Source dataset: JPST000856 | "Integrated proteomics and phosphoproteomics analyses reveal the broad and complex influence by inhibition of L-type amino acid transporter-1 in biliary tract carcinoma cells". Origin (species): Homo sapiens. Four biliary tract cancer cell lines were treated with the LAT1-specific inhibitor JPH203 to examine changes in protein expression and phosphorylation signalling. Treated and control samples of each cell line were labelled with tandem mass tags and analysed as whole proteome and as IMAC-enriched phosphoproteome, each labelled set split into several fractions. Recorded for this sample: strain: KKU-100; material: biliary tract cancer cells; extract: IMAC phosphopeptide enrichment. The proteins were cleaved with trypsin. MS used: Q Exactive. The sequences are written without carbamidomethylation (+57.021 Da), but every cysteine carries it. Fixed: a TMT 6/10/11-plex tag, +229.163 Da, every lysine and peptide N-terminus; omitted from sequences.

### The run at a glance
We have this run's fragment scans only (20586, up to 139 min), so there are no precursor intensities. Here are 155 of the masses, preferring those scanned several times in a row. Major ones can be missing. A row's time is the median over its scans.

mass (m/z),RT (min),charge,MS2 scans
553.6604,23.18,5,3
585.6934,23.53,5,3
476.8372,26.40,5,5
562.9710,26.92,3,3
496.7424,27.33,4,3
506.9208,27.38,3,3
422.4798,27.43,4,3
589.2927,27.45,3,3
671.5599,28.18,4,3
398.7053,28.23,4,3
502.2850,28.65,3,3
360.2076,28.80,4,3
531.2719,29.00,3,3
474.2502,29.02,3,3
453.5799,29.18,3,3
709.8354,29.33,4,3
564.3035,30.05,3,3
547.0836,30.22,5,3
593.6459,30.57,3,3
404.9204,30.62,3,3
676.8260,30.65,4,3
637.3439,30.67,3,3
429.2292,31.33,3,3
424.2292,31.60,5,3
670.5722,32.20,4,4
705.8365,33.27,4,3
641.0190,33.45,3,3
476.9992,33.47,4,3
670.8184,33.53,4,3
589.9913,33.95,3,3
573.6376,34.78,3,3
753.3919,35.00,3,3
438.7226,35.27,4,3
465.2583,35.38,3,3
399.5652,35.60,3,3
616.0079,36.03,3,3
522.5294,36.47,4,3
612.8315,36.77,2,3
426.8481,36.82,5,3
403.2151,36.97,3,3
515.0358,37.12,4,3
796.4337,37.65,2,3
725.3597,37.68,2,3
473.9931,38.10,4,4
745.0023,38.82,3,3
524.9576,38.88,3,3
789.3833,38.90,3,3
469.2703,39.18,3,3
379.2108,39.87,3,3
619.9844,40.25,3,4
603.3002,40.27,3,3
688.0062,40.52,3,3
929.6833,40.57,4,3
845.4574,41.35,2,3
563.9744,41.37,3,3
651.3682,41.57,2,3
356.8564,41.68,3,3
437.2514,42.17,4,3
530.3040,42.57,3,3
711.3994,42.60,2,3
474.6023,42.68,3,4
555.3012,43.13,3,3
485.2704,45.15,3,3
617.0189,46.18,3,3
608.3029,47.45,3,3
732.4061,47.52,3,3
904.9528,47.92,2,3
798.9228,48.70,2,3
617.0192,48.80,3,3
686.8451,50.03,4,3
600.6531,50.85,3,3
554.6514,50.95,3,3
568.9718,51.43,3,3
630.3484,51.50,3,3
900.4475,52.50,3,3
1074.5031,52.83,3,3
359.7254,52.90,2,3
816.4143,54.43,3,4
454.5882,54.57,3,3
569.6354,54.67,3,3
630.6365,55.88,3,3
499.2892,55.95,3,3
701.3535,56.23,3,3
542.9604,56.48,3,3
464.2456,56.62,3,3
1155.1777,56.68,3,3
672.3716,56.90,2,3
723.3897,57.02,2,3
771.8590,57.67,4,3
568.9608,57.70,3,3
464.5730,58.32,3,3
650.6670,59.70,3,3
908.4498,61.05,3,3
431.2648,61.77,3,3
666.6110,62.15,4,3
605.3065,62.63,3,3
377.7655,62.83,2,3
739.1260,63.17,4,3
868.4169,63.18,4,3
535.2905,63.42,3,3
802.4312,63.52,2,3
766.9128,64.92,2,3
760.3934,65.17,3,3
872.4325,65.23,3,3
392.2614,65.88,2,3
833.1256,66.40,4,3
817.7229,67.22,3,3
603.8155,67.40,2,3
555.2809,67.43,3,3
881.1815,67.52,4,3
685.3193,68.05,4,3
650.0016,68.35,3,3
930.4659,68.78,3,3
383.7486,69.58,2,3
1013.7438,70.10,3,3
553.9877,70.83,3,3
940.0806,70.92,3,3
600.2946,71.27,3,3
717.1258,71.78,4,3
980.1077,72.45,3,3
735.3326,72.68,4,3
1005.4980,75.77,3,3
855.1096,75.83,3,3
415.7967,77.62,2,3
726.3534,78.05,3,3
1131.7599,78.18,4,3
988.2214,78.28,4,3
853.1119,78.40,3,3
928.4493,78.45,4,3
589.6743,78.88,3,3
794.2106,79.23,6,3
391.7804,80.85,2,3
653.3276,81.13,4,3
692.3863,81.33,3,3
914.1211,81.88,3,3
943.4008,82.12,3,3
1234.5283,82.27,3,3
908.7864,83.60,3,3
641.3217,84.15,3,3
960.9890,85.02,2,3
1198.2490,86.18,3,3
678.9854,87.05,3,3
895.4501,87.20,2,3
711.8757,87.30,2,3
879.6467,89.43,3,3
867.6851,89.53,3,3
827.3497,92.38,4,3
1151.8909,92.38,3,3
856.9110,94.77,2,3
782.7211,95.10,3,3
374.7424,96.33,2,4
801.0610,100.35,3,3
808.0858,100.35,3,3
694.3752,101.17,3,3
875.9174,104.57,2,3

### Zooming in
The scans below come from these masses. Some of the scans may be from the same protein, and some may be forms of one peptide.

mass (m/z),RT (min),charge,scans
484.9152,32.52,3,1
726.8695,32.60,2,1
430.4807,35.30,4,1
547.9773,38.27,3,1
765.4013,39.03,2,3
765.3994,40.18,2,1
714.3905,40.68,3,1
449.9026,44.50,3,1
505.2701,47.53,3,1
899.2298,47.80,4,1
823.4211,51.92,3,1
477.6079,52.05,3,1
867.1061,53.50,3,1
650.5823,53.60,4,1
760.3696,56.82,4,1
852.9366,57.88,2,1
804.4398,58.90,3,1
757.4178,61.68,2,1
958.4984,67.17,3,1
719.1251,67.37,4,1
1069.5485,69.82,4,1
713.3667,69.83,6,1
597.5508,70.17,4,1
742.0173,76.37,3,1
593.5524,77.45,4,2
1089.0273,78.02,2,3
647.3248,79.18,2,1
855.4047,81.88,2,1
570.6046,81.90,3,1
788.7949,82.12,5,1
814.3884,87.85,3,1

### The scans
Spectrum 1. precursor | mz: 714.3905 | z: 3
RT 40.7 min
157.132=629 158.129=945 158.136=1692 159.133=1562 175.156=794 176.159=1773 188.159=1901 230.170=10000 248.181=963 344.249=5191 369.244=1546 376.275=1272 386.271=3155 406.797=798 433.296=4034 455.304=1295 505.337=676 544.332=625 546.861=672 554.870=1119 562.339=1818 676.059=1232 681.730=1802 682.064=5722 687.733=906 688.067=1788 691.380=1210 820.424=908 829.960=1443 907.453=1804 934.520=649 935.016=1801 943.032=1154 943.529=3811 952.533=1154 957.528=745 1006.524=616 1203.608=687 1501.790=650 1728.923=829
Peak labels: 230.170 whole tag, 376.275 y1, 386.271 b1, 433.296 y2, 455.304 b4-H3PO4²⁺, 544.332 y3-H2O, 562.339 y3, 681.730 parent-H3PO4³⁺, 691.380 y4, 820.424 y5, 907.453 y6, 1006.524 y7, 1203.608 y9-H3PO4
First choice: RPKS[+79.9663]QVSEEEGK (secure, 99%)
Source protein: Protein 4.1 (EPB41, P11171)

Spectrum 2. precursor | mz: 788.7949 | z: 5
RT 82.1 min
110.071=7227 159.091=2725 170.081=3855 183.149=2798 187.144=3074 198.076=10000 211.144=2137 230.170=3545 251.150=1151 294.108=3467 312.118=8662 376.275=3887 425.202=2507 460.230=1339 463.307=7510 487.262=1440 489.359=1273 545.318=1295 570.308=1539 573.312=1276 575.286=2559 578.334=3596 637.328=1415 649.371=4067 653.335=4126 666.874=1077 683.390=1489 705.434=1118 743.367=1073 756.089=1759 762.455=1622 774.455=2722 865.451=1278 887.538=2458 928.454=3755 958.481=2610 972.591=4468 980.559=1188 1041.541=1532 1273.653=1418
Peak labels: -
First choice: unidentified

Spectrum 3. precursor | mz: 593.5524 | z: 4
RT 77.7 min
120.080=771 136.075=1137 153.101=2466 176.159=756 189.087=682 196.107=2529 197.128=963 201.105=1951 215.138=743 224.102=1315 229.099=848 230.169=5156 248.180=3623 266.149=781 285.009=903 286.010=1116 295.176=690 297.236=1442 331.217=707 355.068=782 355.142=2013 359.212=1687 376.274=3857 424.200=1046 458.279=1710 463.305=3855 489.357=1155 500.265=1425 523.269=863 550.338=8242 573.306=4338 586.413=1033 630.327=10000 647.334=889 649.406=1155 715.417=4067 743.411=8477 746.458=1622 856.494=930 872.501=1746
Peak labels: 189.087 internal TS, 197.128 internal PV, 201.105 internal PM-CO, 215.138 internal LT, 229.099 internal PM, 230.169 whole tag, 331.217 a1, 359.212 b1, 376.274 y1, 458.279 b2, 463.305 y2, 550.338 y3, 573.306 b3, 630.327 b4, 649.406 y4, 715.417 a5, 743.411 b5, 746.458 y5, 856.494 b6, 872.501 y7-H3PO4
First choice: EVDGLLTSEPMGS[+79.9663]PVSSK (favoured, 80%) / EVDGLLTS[+79.9663]EPMGSPVSSK (outside chance, 10%) / EVDGLLT[+79.9663]SEPMGSPVSSK (outside chance, 5%)
The site of the modification is ambiguous.
Source protein: Ataxin-2-like protein (ATXN2L, Q8WWM7)

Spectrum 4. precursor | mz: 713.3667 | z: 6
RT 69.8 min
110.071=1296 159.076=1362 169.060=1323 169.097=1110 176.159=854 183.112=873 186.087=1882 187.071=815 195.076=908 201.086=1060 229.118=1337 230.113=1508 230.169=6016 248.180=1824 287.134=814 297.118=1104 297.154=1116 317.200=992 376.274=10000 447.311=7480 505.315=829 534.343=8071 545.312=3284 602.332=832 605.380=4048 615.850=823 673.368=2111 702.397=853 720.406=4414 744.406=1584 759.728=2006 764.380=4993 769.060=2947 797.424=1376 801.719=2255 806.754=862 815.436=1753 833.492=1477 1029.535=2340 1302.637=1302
Peak labels: 159.076 internal SA, 169.097 internal AP, 186.087 internal QG, 187.071 internal AD, 201.086 internal AE, 229.118 internal LD, 230.113 internal TQ, 230.169 whole tag, 287.134 internal TQG, 317.200 b1, 376.274 y1, 447.311 y2, 534.343 y3, 545.312 b3, 602.332 b4, 605.380 y4, 673.368 b5, 702.397 y5-H2O, 720.406 y5, 744.406 b6, 764.380 b14-H3PO4²⁺, 801.719 b22³⁺, 815.436 b7, 833.492 y6, 1029.535 b9, 1302.637 b12
First choice: SLDGAAAVDSADRS[+79.9663]PRPTSAPAITQGQVAEGGVLDASAK (favoured, 75%) / SLDGAAAVDSADRSPRPTS[+79.9663]APAITQGQVAEGGVLDASAK (outside chance, 5%) / SLDGAAAVDSADRSPRPTSAPAIT[+79.9663]QGQVAEGGVLDASAK (outside chance, 5%)
The site of the modification is ambiguous.
Source protein: Protein 4.1 (EPB41, P11171)

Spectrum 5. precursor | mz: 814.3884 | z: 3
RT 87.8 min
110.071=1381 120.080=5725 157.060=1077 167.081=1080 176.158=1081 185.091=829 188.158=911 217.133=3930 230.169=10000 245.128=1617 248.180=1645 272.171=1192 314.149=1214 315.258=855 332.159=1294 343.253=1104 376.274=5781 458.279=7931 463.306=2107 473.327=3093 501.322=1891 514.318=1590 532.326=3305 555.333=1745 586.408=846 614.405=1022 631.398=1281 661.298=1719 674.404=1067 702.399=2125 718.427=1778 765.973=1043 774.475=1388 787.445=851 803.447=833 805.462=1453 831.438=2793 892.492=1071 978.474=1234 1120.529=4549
Peak labels: 120.080 imm F, 217.133 internal PF-CO, 230.169 whole tag, 245.128 internal PF, 314.149 internal PFS-H2O, 315.258 a1, 332.159 internal PFS, 343.253 b1, 376.274 y1, 458.279 b2, 463.306 y2, 532.326 y3-H3PO4, 555.333 b3, 631.398 y4-H3PO4, 674.404 a4, 702.399 b4, 718.427 y5-H3PO4, 803.447 a5, 805.462 y6-H3PO4, 831.438 b5, 892.492 y7-H3PO4, 1120.529 b8
First choice: LDPFESSDPFSSSSVS[+79.9663]SK (probable, 95%)
Source protein: Epidermal growth factor receptor substrate 15-like 1 (EPS15L1, Q9UBC2)

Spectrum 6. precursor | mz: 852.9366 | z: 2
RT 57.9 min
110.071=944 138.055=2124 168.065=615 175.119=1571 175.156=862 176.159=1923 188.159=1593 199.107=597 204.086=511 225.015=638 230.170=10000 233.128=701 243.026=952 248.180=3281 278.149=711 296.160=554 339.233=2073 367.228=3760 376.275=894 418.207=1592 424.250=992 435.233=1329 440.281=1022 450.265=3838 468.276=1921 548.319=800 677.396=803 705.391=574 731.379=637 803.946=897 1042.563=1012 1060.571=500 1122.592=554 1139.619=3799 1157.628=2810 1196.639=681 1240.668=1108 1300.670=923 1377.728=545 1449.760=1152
Peak labels: 110.071 imm H, 175.119 y1, 199.107 internal TP, 230.170 whole tag, 278.149 internal TPP-H2O, 296.160 internal TPP, 339.233 a1, 367.228 b1, 418.207 y3-NH3, 435.233 y3, 440.281 a2, 450.265 b2-H2O, 468.276 b2, 548.319 y4, 731.379 y7-H3PO4, 803.946 parent-H3PO4²⁺, 1042.563 y10-H3PO4, 1139.619 y11-H3PO4, 1240.668 y12-H3PO4
First choice: HTPPTIGGS[+79.9663]LPYR (favoured, 65%) / HT[+79.9663]PPTIGGSLPYR (outside chance, 25%) / HTPPT[+79.9663]IGGSLPYR (outside chance, 10%)
The site of the modification is ambiguous.
Source protein: Abl interactor 2 (ABI2, Q9NYB9)

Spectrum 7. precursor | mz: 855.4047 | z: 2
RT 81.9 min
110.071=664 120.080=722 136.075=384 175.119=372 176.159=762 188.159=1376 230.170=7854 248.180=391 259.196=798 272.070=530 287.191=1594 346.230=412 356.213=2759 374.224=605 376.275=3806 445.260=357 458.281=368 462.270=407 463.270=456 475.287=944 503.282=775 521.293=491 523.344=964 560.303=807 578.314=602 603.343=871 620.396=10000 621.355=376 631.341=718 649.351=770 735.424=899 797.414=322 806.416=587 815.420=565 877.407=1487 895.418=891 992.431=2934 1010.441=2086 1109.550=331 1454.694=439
Peak labels: 120.080 imm F, 230.170 whole tag, 259.196 a1, 287.191 b1, 356.213 b2-H3PO4, 376.275 y1, 503.282 b3-H3PO4, 523.344 y2, 560.303 b4-H3PO4, 620.396 y3, 631.341 b5-H3PO4, 735.424 y4, 806.416 parent-H3PO4²⁺, 877.407 b7-H3PO4, 992.431 b8-H3PO4, 1109.550 y8
First choice: GS[+79.9663]FGAMDDPFK (secure, 99%)
Source protein: Epidermal growth factor receptor substrate 15-like 1 (EPS15L1, Q9UBC2)

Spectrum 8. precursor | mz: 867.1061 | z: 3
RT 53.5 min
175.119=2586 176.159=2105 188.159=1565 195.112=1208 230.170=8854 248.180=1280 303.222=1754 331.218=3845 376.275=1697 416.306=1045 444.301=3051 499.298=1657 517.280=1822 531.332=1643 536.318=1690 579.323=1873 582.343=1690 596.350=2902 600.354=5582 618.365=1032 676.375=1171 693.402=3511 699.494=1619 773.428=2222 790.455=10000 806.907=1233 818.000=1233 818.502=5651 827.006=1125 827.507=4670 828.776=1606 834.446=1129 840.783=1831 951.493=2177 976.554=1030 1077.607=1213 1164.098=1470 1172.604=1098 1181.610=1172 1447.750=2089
Peak labels: 175.119 y1, 195.112 internal PP, 230.170 whole tag, 303.222 a1, 331.218 b1, 416.306 a2, 444.301 b2, 499.298 y5, 531.332 b3, 579.323 y6-NH3, 596.350 y6, 600.354 b4-H3PO4, 676.375 y7-NH3, 693.402 y7, 773.428 y8-NH3, 790.455 y8, 806.907 b14-H3PO4²⁺, 834.446 parent-H3PO4³⁺, 951.493 y19²⁺, 976.554 y10, 1077.607 y11, 1447.750 y15
First choice: TLSS[+79.9663]PSNRPSGETSVPPPPAVGR (favoured, 75%) / TLSSPS[+79.9663]NRPSGETSVPPPPAVGR (outside chance, 25%)
The site of the modification is ambiguous.
Source protein: Ataxin-2-like protein (ATXN2L, Q8WWM7)

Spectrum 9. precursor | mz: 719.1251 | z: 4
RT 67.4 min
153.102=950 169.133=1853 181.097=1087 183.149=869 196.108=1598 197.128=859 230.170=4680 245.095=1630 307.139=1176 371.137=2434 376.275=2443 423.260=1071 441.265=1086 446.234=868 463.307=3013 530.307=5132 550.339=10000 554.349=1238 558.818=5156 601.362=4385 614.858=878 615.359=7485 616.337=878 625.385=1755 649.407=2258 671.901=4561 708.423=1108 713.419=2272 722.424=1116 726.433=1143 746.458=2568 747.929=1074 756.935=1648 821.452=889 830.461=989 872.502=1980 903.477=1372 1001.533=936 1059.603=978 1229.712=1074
Peak labels: 169.133 internal PV-CO, 197.128 internal PV, 230.170 whole tag, 245.095 internal PM[+15.9949], 376.275 y1, 423.260 b3²⁺, 463.307 y2, 530.307 b5²⁺, 550.339 y3, 558.818 b6²⁺, 615.359 b7²⁺, 649.407 y4, 671.901 b8²⁺, 713.419 b9-H2O²⁺, 722.424 b9²⁺, 746.458 y5, 756.935 b10-H2O²⁺, 821.452 b11-H2O²⁺, 830.461 b11²⁺, 872.502 y7-H3PO4, 1059.603 b5, 1229.712 b7
First choice: EKEVDGLLTSEPM[+15.9949]GS[+79.9663]PVSSK (probable, 85%) / EKEVDGLLTS[+79.9663]EPM[+15.9949]GSPVSSK (outside chance, 10%) / EKEVDGLLT[+79.9663]SEPM[+15.9949]GSPVSSK (outside chance, 5%)
The site of the modification is ambiguous.
Source protein: Ataxin-2-like protein (ATXN2L, Q8WWM7)

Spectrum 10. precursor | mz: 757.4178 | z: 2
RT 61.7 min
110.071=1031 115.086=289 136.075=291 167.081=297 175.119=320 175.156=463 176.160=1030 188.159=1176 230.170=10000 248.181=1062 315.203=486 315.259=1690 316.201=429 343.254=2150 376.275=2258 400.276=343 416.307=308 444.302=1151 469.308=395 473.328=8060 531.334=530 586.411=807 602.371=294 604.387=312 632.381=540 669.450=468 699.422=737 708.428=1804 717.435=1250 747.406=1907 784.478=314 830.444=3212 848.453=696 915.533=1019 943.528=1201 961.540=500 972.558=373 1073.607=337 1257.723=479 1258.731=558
Peak labels: 230.170 whole tag, 315.259 a1, 343.254 b1, 376.275 y1, 416.307 a2, 444.302 b2, 473.328 y2, 531.334 b3, 586.411 y3, 604.387 a4, 632.381 b4, 669.450 y4-H3PO4, 708.428 parent-H3PO4²⁺, 747.406 b5, 784.478 y5-H3PO4, 830.444 b6-H3PO4, 943.528 b7-H3PO4, 972.558 y7-H3PO4, 1073.607 y8-H3PO4
First choice: LTSTDT[+79.9663]IPK (secure, 99%)
Source protein: Protein 4.1 (EPB41, P11171)

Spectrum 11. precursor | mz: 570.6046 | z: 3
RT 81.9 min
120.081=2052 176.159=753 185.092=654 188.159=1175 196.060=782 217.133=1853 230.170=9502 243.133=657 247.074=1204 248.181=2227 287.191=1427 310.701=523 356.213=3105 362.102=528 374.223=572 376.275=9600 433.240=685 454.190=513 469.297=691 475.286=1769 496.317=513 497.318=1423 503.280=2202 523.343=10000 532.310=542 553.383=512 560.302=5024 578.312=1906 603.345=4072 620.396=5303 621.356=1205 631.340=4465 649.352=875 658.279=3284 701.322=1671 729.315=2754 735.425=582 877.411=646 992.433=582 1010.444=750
The same neutral mass as scan 7, in a different charge state and at about the same time. The peaks in common include that scan's b1, y1, y2, y3 and y4.
Peak labels: 120.081 imm F, 230.170 whole tag, 247.074 internal MD, 287.191 b1, 310.701 y3²⁺, 356.213 b2-H3PO4, 362.102 internal MDD, 376.275 y1, 454.190 b2, 503.280 b3-H3PO4, 523.343 y2, 560.302 b4-H3PO4, 620.396 y3, 631.340 b5-H3PO4, 658.279 b4, 701.322 a5, 729.315 b5, 735.425 y4, 877.411 b7-H3PO4, 992.433 b8-H3PO4
First choice: GS[+79.9663]FGAMDDPFK (secure, 99%)
Source protein: Epidermal growth factor receptor substrate 15-like 1 (EPS15L1, Q9UBC2)

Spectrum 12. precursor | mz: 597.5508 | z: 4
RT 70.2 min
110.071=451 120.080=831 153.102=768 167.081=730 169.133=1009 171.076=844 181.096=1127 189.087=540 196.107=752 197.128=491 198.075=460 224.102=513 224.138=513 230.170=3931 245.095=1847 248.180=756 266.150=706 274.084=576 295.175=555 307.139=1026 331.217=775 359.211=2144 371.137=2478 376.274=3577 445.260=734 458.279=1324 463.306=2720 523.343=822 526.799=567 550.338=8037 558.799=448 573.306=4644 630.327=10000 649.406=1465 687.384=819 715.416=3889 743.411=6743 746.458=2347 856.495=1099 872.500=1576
Relative to scan 9, this peptide measures about 486.30 Da lighter. Recurring here: scan 9's y1, y2, y3, y4 and y5. Shifted by that mass: that scan's b5 to 573.306 (b3 here), b7 to 743.411 (b5 here).
Peak labels: 169.133 internal PV-CO, 171.076 internal TS-H2O, 189.087 internal TS, 197.128 internal PV, 230.170 whole tag, 245.095 internal PM[+15.9949], 331.217 a1, 359.211 b1, 376.274 y1, 458.279 b2, 463.306 y2, 550.338 y3, 558.799 y9-H3PO4²⁺, 573.306 b3, 630.327 b4, 649.406 y4, 715.416 a5, 743.411 b5, 746.458 y5, 856.495 b6, 872.500 y7-H3PO4
First choice: EVDGLLTSEPM[+15.9949]GS[+79.9663]PVSSK (probable, 95%)
Source protein: Ataxin-2-like protein (ATXN2L, Q8WWM7)

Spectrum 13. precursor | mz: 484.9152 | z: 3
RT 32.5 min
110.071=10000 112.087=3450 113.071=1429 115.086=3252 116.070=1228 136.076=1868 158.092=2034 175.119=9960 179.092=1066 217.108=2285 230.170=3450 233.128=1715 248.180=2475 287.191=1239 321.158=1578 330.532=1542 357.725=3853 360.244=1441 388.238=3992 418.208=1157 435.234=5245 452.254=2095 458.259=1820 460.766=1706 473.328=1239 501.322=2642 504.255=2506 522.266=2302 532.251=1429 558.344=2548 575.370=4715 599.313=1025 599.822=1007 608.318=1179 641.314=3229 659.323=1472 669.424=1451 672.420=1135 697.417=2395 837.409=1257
Peak labels: 110.071 imm H, 112.087 imm R-NH3, 136.076 imm Y, 158.092 y1-NH3, 175.119 y1, 230.170 whole tag, 287.191 b1, 321.158 y2-NH3, 357.725 b5²⁺, 360.244 a2, 388.238 b2, 418.208 y3-NH3, 435.234 y3, 452.254 parent-H3PO4³⁺, 460.766 b7-H3PO4²⁺, 473.328 a3, 501.322 b3, 504.255 y4-H3PO4, 558.344 b4, 641.314 y5-H3PO4, 697.417 b5-NH3
First choice: GTLGRHS[+79.9663]PYR (secure, 99%)
Source protein: Abl interactor 2 (ABI2, Q9NYB9)

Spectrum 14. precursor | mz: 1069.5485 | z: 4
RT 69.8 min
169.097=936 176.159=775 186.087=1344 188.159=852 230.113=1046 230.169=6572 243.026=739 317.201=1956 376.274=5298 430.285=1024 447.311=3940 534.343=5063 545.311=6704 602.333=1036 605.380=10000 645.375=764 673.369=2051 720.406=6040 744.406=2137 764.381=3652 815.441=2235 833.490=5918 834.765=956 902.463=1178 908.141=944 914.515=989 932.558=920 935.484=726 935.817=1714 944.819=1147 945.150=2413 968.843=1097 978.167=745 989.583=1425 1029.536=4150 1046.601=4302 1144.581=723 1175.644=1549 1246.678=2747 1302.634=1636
Peak labels: 169.097 internal AP, 186.087 internal QG, 230.113 internal TQ, 230.169 whole tag, 317.201 b1, 376.274 y1, 430.285 b2, 447.311 y2, 534.343 y3, 545.311 b3, 602.333 b4, 605.380 y4, 645.375 a5, 673.369 b5, 720.406 y5, 744.406 b6, 764.381 b14-H3PO4²⁺, 815.441 b7, 833.490 y6, 914.515 b8, 932.558 y7, 989.583 y8, 1029.536 b9, 1046.601 y9, 1175.644 y10, 1246.678 y11, 1302.634 b12
First choice: SLDGAAAVDSADRS[+79.9663]PRPTSAPAITQGQVAEGGVLDASAK (probable, 85%) / SLDGAAAVDSADRSPRPTS[+79.9663]APAITQGQVAEGGVLDASAK (outside chance, 5%)
The site of the modification is ambiguous.
Source protein: Protein 4.1 (EPB41, P11171)

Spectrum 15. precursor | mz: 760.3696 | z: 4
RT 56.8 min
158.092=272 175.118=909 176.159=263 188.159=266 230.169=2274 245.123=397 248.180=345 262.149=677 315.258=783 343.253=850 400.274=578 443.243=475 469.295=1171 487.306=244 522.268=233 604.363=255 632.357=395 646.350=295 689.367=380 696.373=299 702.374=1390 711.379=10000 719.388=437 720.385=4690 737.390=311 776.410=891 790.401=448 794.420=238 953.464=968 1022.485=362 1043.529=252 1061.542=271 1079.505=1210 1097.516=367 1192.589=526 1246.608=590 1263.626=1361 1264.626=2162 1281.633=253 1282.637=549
Peak labels: -
First choice: unassigned

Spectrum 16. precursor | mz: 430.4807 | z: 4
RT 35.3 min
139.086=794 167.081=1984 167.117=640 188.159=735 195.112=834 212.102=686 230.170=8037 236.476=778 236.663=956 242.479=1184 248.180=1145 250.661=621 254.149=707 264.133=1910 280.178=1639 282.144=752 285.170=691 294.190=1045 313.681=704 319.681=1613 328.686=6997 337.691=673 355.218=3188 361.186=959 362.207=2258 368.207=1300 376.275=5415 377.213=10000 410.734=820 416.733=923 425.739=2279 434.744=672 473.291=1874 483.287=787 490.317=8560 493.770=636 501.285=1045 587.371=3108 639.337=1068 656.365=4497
Peak labels: 167.117 internal PP-CO, 195.112 internal PP, 212.102 internal PN, 230.170 whole tag, 250.661 b2²⁺, 264.133 internal PPS-H2O, 282.144 internal PPS, 285.170 b3-H2O²⁺, 294.190 y3²⁺, 328.686 b4-H3PO4²⁺, 376.275 y1, 377.213 b5-H3PO4²⁺, 425.739 b6-H3PO4²⁺, 473.291 y2-NH3, 483.287 y7²⁺, 490.317 y2, 587.371 y3, 656.365 b4-H3PO4
First choice: RNSS[+79.9663]PPPSPNK (uncertain, 50%) / RNS[+79.9663]SPPPSPNK (uncertain, 45%)
The site of the modification is ambiguous.
Source protein: Plasma membrane calcium-transporting ATPase 1 (ATP2B1, P20020)

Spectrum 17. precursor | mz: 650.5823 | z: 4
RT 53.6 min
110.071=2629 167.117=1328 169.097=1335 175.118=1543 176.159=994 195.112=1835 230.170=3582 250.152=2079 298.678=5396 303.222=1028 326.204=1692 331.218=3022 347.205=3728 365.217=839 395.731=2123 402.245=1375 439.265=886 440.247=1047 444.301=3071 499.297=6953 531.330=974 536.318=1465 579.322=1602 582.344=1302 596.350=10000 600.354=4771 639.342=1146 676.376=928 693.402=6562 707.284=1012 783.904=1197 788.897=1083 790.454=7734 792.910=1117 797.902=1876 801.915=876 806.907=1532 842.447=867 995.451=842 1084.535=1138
Peak labels: 167.117 internal PP-CO, 169.097 internal PA, 175.118 y1, 195.112 internal PP, 230.170 whole tag, 250.152 y5²⁺, 298.678 y6²⁺, 303.222 a1, 331.218 b1, 347.205 y7²⁺, 365.217 internal PPAV, 395.731 y8²⁺, 402.245 y4, 444.301 b2, 499.297 y5, 531.330 b3, 579.322 y6-NH3, 596.350 y6, 600.354 b4-H3PO4, 676.376 y7-NH3, 693.402 y7, 790.454 y8, 806.907 b14-H3PO4²⁺
First choice: TLSS[+79.9663]PSNRPSGETSVPPPPAVGR (probable, 85%)
Source protein: Ataxin-2-like protein (ATXN2L, Q8WWM7)

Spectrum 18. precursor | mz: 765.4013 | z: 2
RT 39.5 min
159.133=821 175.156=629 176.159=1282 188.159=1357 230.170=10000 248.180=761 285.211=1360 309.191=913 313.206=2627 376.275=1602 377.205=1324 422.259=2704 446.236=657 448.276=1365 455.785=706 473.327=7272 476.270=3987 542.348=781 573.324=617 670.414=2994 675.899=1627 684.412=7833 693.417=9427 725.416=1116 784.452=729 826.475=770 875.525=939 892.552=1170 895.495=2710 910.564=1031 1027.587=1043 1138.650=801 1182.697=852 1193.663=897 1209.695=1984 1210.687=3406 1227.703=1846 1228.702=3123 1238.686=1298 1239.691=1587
Peak labels: 230.170 whole tag, 376.275 y1, 377.205 b1, 455.785 y6²⁺, 473.327 y2, 542.348 y3-H2O, 892.552 y6-H2O, 910.564 y6
First choice: M[+15.9949]Y[+79.9663]PPRSPK (uncertain, 50%) / M[+15.9949]YPPRS[+79.9663]PK (uncertain, 45%)
The site of the modification is ambiguous.
Source protein: Ataxin-2-like protein (ATXN2L, Q8WWM7)

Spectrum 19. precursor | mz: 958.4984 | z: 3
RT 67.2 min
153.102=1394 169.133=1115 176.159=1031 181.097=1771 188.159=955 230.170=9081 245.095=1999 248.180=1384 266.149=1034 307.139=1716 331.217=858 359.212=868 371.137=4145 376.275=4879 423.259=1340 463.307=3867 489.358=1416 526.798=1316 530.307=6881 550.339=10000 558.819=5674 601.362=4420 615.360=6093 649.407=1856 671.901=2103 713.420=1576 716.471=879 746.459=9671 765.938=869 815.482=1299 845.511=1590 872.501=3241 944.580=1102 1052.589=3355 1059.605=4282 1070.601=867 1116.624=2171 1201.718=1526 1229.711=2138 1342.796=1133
The same neutral mass as scan 9, in a different charge state and at about the same time. Shared peaks include that scan's b7, b7²⁺, b8²⁺, y1, y2, y3, y4 and y5.
Peak labels: 230.170 whole tag, 245.095 internal PM[+15.9949], 331.217 a1, 359.212 b1, 376.275 y1, 423.259 b3²⁺, 463.307 y2, 530.307 b5²⁺, 550.339 y3, 558.819 b6²⁺, 615.360 b7²⁺, 649.407 y4, 671.901 b8²⁺, 713.420 b9-H2O²⁺, 716.471 b2, 746.459 y5, 765.938 b10²⁺, 815.482 y6-H3PO4, 845.511 b3, 872.501 y7-H3PO4, 944.580 b4, 1059.605 b5, 1116.624 b6, 1201.718 a7, 1229.711 b7, 1342.796 b8
First choice: EKEVDGLLTSEPM[+15.9949]GS[+79.9663]PVSSK (secure, 98%)
Source protein: Ataxin-2-like protein (ATXN2L, Q8WWM7)

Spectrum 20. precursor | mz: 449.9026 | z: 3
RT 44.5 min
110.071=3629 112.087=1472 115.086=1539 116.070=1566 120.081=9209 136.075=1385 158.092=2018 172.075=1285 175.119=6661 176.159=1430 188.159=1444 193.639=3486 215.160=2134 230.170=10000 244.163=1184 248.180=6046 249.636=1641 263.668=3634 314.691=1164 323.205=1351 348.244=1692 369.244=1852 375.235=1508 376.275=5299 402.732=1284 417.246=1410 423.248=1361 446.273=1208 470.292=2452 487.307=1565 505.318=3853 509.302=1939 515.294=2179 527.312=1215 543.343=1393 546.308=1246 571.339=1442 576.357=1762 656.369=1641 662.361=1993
Peak labels: 112.087 imm R-NH3, 120.081 imm F, 158.092 y1-NH3, 175.119 y1, 230.170 whole tag, 244.163 b2²⁺, 375.235 y3, 402.732 b5-H3PO4²⁺, 417.246 parent-H3PO4³⁺, 446.273 y4, 470.292 b2-NH3, 515.294 y5-H3PO4, 571.339 b3-NH3, 662.361 y6-H3PO4
First choice: TRTFS[+79.9663]ATVR (uncertain, 45%)
Source protein: Calcium-regulated heat-stable protein 1 (CARHSP1, Q9Y2V2), if the peptide is right

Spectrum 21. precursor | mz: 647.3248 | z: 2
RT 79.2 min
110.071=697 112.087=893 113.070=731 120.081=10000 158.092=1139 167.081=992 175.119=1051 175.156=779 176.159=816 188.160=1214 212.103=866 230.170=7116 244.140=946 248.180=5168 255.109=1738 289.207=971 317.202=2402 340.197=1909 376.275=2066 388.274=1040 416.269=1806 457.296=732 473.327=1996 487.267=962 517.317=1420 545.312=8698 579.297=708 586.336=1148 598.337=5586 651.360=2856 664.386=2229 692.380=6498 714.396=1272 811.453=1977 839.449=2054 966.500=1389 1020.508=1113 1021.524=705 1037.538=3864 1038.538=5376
Peak labels: 112.087 imm R-NH3, 120.081 imm F, 158.092 y1-NH3, 175.119 y1, 230.170 whole tag, 244.140 y2-H3PO4, 289.207 a1, 317.202 b1, 388.274 a2, 416.269 b2, 517.317 a3, 545.312 b3, 598.337 parent-H3PO4²⁺, 651.360 y5-H3PO4, 664.386 a4, 692.380 b4, 811.453 a5, 839.449 b5
First choice: SVEFFLS[+79.9663]R (secure, 99%)
Source protein: Alpha-2C adrenergic receptor (ADRA2C, P18825)

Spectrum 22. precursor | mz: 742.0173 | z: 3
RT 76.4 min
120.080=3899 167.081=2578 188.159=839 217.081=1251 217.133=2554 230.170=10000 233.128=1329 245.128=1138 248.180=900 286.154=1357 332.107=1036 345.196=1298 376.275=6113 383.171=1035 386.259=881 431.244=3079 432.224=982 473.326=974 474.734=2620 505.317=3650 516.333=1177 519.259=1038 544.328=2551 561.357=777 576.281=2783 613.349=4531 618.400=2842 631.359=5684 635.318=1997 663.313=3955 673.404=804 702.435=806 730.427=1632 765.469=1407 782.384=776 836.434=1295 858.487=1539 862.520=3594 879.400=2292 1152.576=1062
Peak labels: 120.080 imm F, 230.170 whole tag, 345.196 b1, 376.275 y1, 432.224 b2, 505.317 y2, 519.259 b3, 576.281 b4, 618.400 y3, 635.318 a5, 663.313 b5, 765.469 y4, 862.520 y5, 879.400 b7-H3PO4
First choice: DSSGSFS[+79.9663]PCQPFLEK (secure, 99%)
Source protein: Uncharacterized protein C15orf39 (C15orf39, Q6ZRI6)

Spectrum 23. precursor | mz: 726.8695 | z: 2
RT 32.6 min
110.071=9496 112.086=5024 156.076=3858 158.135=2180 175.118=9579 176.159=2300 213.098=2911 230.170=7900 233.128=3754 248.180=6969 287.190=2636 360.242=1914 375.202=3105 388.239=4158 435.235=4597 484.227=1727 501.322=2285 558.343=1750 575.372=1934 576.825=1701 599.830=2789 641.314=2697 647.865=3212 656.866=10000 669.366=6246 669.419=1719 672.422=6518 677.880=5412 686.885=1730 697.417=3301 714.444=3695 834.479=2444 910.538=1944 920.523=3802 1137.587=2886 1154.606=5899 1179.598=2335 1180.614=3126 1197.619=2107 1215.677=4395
Same neutral mass as scan 13, at another charge and at about the same time. Shared peaks include that scan's b1, b2, b3, b4, y1 and y3.
Peak labels: 110.071 imm H, 112.086 imm R-NH3, 175.118 y1, 230.170 whole tag, 287.190 b1, 360.242 a2, 388.239 b2, 435.235 y3, 501.322 b3, 558.343 b4, 641.314 y5-H3PO4, 677.880 parent-H3PO4²⁺, 697.417 b5-NH3, 714.444 b5, 834.479 b6-NH3, 920.523 b7-H3PO4
First choice: GTLGRHS[+79.9663]PYR (secure, 99%)
Source protein: Abl interactor 2 (ABI2, Q9NYB9)

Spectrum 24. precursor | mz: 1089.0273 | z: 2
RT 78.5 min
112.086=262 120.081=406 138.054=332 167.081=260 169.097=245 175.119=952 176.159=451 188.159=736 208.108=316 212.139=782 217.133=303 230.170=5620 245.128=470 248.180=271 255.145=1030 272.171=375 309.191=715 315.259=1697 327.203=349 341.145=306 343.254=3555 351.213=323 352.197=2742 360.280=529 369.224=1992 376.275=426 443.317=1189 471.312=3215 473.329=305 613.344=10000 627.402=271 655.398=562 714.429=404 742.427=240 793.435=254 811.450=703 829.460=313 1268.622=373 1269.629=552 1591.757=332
Peak labels: 112.086 imm R-NH3, 120.081 imm F, 175.119 y1, 217.133 internal PF-CO, 230.170 whole tag, 245.128 internal PF, 255.145 y2-NH3, 272.171 y2, 315.259 a1, 341.145 internal PEN, 343.254 b1, 351.213 y3-H2O, 352.197 y3-NH3, 369.224 y3, 443.317 a2, 471.312 b2, 613.344 y5, 627.402 a4, 655.398 b4, 714.429 a5, 742.427 b5, 811.450 b6-H3PO4, 1268.622 y11, 1269.629 y11 13C
First choice: LQPSSS[+79.9663]PENSLDPFPPR (favoured, 80%) / LQPSSSPENS[+79.9663]LDPFPPR (outside chance, 15%)
The site of the modification is ambiguous.
Source protein: Ataxin-2-like protein (ATXN2L, Q8WWM7)

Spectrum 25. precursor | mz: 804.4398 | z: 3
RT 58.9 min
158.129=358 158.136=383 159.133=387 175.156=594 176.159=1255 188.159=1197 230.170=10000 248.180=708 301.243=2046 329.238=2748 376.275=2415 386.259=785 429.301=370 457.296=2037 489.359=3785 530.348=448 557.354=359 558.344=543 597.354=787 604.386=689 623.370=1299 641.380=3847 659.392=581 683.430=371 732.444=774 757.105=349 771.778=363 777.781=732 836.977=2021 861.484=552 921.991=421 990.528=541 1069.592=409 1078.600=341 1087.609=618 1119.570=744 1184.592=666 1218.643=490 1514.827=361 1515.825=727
Peak labels: 230.170 whole tag, 301.243 a1, 329.238 b1, 376.275 y1, 429.301 a2, 457.296 b2, 489.359 y2, 530.348 a3, 558.344 b3, 604.386 y3, 641.380 b4-H3PO4, 683.430 internal PKVE, 732.444 y4, 771.778 parent-H3PO4³⁺, 836.977 y10²⁺, 861.484 y5, 990.528 y6, 1119.570 y7, 1218.643 y8
First choice: VQTT[+79.9663]PKVEEEQDLK (secure, 99%)
Source protein: Formin-binding protein 4 (FNBP4, Q8N3X1)

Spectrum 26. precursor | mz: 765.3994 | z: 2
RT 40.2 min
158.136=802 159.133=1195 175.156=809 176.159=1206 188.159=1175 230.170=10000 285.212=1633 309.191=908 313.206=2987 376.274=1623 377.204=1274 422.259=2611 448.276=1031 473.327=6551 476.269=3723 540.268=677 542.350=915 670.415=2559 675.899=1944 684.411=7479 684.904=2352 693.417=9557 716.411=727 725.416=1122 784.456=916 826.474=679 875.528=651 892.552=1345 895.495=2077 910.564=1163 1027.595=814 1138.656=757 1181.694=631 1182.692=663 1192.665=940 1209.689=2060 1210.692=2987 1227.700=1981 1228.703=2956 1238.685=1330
Peak labels: 230.170 whole tag, 376.274 y1, 377.204 b1, 473.327 y2, 476.269 b2-CH4SO, 540.268 b2, 542.350 y3-H3PO4, 716.411 parent-H3PO4²⁺, 826.474 b5-CH4SO, 892.552 y6-H3PO4
First choice: M[+15.9949]YPPRS[+79.9663]PK (secure, 99%)
Source protein: Ataxin-2-like protein (ATXN2L, Q8WWM7)

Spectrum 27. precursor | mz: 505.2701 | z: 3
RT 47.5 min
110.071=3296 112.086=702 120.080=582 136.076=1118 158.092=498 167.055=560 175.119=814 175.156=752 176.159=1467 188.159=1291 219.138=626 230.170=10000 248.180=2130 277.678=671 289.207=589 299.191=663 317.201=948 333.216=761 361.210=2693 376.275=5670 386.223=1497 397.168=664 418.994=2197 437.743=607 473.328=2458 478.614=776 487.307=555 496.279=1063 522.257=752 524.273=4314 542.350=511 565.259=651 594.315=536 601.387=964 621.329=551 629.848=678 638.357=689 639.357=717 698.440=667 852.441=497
Relative to scan 26, this peptide measures about 16.00 Da lighter. Shared peaks include scan 26's y1 and y2. Moved by the same mass: scan 26's b1 to 361.210, b2 to 524.273.
Peak labels: 112.086 imm R-NH3, 136.076 imm Y, 230.170 whole tag, 333.216 a1, 361.210 b1, 376.275 y1, 437.743 b5²⁺, 473.328 y2, 496.279 a2, 524.273 b2, 542.350 y3-H3PO4, 621.329 b3
First choice: MYPPRS[+79.9663]PK (secure, 99%)
Source protein: Ataxin-2-like protein (ATXN2L, Q8WWM7)

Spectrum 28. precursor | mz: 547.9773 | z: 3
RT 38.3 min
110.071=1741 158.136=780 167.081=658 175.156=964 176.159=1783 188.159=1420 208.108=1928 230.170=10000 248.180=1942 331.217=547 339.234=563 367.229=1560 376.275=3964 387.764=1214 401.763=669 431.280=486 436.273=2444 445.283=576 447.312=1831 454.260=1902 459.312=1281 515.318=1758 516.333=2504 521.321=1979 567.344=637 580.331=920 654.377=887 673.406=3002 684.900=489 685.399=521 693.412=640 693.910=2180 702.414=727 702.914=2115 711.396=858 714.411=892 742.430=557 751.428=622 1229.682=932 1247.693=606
Peak labels: 230.170 whole tag, 331.217 b1, 376.275 y1, 401.763 b3²⁺, 436.273 b4-H3PO4²⁺, 447.312 y2, 515.318 parent-H3PO4³⁺, 673.406 y4, 742.430 y5-H3PO4
First choice: TNKS[+79.9663]PEAK (probable, 90%)

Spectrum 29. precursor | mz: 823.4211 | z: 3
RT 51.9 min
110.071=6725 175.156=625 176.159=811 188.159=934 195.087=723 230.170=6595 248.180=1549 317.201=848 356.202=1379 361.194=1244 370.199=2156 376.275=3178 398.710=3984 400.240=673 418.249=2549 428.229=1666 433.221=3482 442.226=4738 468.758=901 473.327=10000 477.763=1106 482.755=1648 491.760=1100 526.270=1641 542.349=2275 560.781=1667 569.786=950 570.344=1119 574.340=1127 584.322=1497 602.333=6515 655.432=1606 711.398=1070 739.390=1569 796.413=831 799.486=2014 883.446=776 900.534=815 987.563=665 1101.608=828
Peak labels: 110.071 imm H, 195.087 internal HG, 230.170 whole tag, 317.201 b1, 361.194 b5-H2O²⁺, 370.199 b5²⁺, 376.275 y1, 398.710 b6²⁺, 400.240 b2-H2O, 418.249 b2, 433.221 b7-H2O²⁺, 442.226 b7²⁺, 473.327 y2, 482.755 b8-H2O²⁺, 491.760 b8²⁺, 526.270 b9-H2O²⁺, 542.349 y3-H3PO4, 569.786 b10-H2O²⁺, 574.340 a4, 584.322 b4-H2O, 602.333 b4, 655.432 y4-H3PO4, 711.398 a5, 739.390 b5, 796.413 b6, 799.486 y6-H3PO4, 883.446 b7, 900.534 y7-H3PO4, 987.563 y8-H3PO4, 1101.608 y9-H3PO4
First choice: STPSHGSVSSLNSTGSLS[+79.9663]PK (secure, 98%)
Source protein: Epidermal growth factor receptor substrate 15-like 1 (EPS15L1, Q9UBC2)

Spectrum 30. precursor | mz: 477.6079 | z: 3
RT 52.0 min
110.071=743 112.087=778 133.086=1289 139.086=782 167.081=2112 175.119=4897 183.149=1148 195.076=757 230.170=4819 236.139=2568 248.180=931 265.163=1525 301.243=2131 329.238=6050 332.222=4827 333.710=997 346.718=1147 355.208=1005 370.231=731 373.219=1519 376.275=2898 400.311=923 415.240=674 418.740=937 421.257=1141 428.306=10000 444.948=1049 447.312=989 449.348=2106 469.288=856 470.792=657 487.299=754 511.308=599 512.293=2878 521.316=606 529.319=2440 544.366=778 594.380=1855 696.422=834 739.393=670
Peak labels: 112.087 imm R-NH3, 175.119 y1, 230.170 whole tag, 265.163 y4²⁺, 301.243 a1, 329.238 b1, 355.208 internal PTR, 370.231 y6²⁺, 400.311 a2, 415.240 y3-NH3, 428.306 b2, 444.948 parent-H3PO4³⁺, 511.308 y4-H2O, 512.293 y4-NH3, 529.319 y4, 594.380 b4-H3PO4
First choice: VVPS[+79.9663]PLPTRR (secure, 99%)
Source protein: Calcium-regulated heat-stable protein 1 (CARHSP1, Q9Y2V2)

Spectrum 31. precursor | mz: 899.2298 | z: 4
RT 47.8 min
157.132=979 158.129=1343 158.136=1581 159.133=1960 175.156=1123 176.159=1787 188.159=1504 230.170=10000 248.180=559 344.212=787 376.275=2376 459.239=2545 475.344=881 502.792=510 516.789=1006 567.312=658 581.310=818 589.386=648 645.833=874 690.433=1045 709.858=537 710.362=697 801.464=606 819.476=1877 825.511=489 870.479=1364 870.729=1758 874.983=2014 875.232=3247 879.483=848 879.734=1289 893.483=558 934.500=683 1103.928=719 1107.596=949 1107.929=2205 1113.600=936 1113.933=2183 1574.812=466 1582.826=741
Peak labels: -
First choice: no reliable match

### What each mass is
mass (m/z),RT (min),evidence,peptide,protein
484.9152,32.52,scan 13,GTLGRHS[+79.9663]PYR,ABI2
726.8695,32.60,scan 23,GTLGRHS[+79.9663]PYR,ABI2
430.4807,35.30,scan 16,RNSS[+79.9663]PPPSPNK (site uncertain),ATP2B1
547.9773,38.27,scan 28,TNKS[+79.9663]PEAK,-
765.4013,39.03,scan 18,M[+15.9949]Y[+79.9663]PPRSPK (site uncertain),ATXN2L
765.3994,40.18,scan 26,M[+15.9949]YPPRS[+79.9663]PK,ATXN2L
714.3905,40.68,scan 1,RPKS[+79.9663]QVSEEEGK,EPB41
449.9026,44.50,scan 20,TRTFS[+79.9663]ATVR (only a guess),"CARHSP1, if the peptide is right"
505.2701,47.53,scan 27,MYPPRS[+79.9663]PK,ATXN2L
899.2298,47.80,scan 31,not assigned,-
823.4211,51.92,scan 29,STPSHGSVSSLNSTGSLS[+79.9663]PK,EPS15L1
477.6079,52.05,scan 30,VVPS[+79.9663]PLPTRR,CARHSP1
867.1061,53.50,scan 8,TLSS[+79.9663]PSNRPSGETSVPPPPAVGR (site uncertain),ATXN2L
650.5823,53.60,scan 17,TLSS[+79.9663]PSNRPSGETSVPPPPAVGR,ATXN2L
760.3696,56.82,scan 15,not assigned,-
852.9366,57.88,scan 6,HTPPTIGGS[+79.9663]LPYR (site uncertain),ABI2
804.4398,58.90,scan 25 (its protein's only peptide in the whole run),VQTT[+79.9663]PKVEEEQDLK,FNBP4 (rests on one peptide)
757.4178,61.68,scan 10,LTSTDT[+79.9663]IPK,EPB41
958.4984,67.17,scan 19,EKEVDGLLTSEPM[+15.9949]GS[+79.9663]PVSSK,ATXN2L
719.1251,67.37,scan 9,EKEVDGLLTSEPM[+15.9949]GS[+79.9663]PVSSK (site uncertain),ATXN2L
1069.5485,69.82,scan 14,SLDGAAAVDSADRS[+79.9663]PRPTSAPAITQGQVAEGGVLDASAK (site uncertain),EPB41
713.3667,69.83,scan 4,SLDGAAAVDSADRS[+79.9663]PRPTSAPAITQGQVAEGGVLDASAK (site uncertain),EPB41
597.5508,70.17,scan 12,EVDGLLTSEPM[+15.9949]GS[+79.9663]PVSSK,ATXN2L
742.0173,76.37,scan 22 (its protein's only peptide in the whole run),DSSGSFS[+79.9663]PCQPFLEK,C15orf39 (rests on one peptide)
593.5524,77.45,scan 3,EVDGLLTSEPMGS[+79.9663]PVSSK (site uncertain),ATXN2L
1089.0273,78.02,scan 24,LQPSSS[+79.9663]PENSLDPFPPR (site uncertain),ATXN2L
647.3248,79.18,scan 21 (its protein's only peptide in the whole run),SVEFFLS[+79.9663]R,ADRA2C (rests on one peptide)
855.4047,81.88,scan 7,GS[+79.9663]FGAMDDPFK,EPS15L1
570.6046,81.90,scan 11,GS[+79.9663]FGAMDDPFK,EPS15L1
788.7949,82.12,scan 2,not assigned,-
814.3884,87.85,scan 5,LDPFESSDPFSSSSVS[+79.9663]SK,EPS15L1

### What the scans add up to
- Scans 1, 4, 10 and 14: 3 peptides of Protein 4.1 (EPB41, P11171). These scans cover residues 89-100, 489-497 and 542-580 of its 864 residues.
- Scans 3, 8, 9, 12, 17, 18, 19, 24, 26 and 27: 5 peptides of Ataxin-2-like protein (ATXN2L, Q8WWM7). These scans cover residues 421-451, 554-570 and 580-599 of its 1075 residues.
- Scans 5, 7, 11 and 29: 3 peptides of Epidermal growth factor receptor substrate 15-like 1 (EPS15L1, Q9UBC2). These scans cover residues 238-257, 592-602 and 702-719 of its 864 residues.
- Scans 6, 13 and 23: 2 peptides of Abl interactor 2 (ABI2, Q9NYB9). These scans cover residues 190-199 and 360-372 of its 513 residues.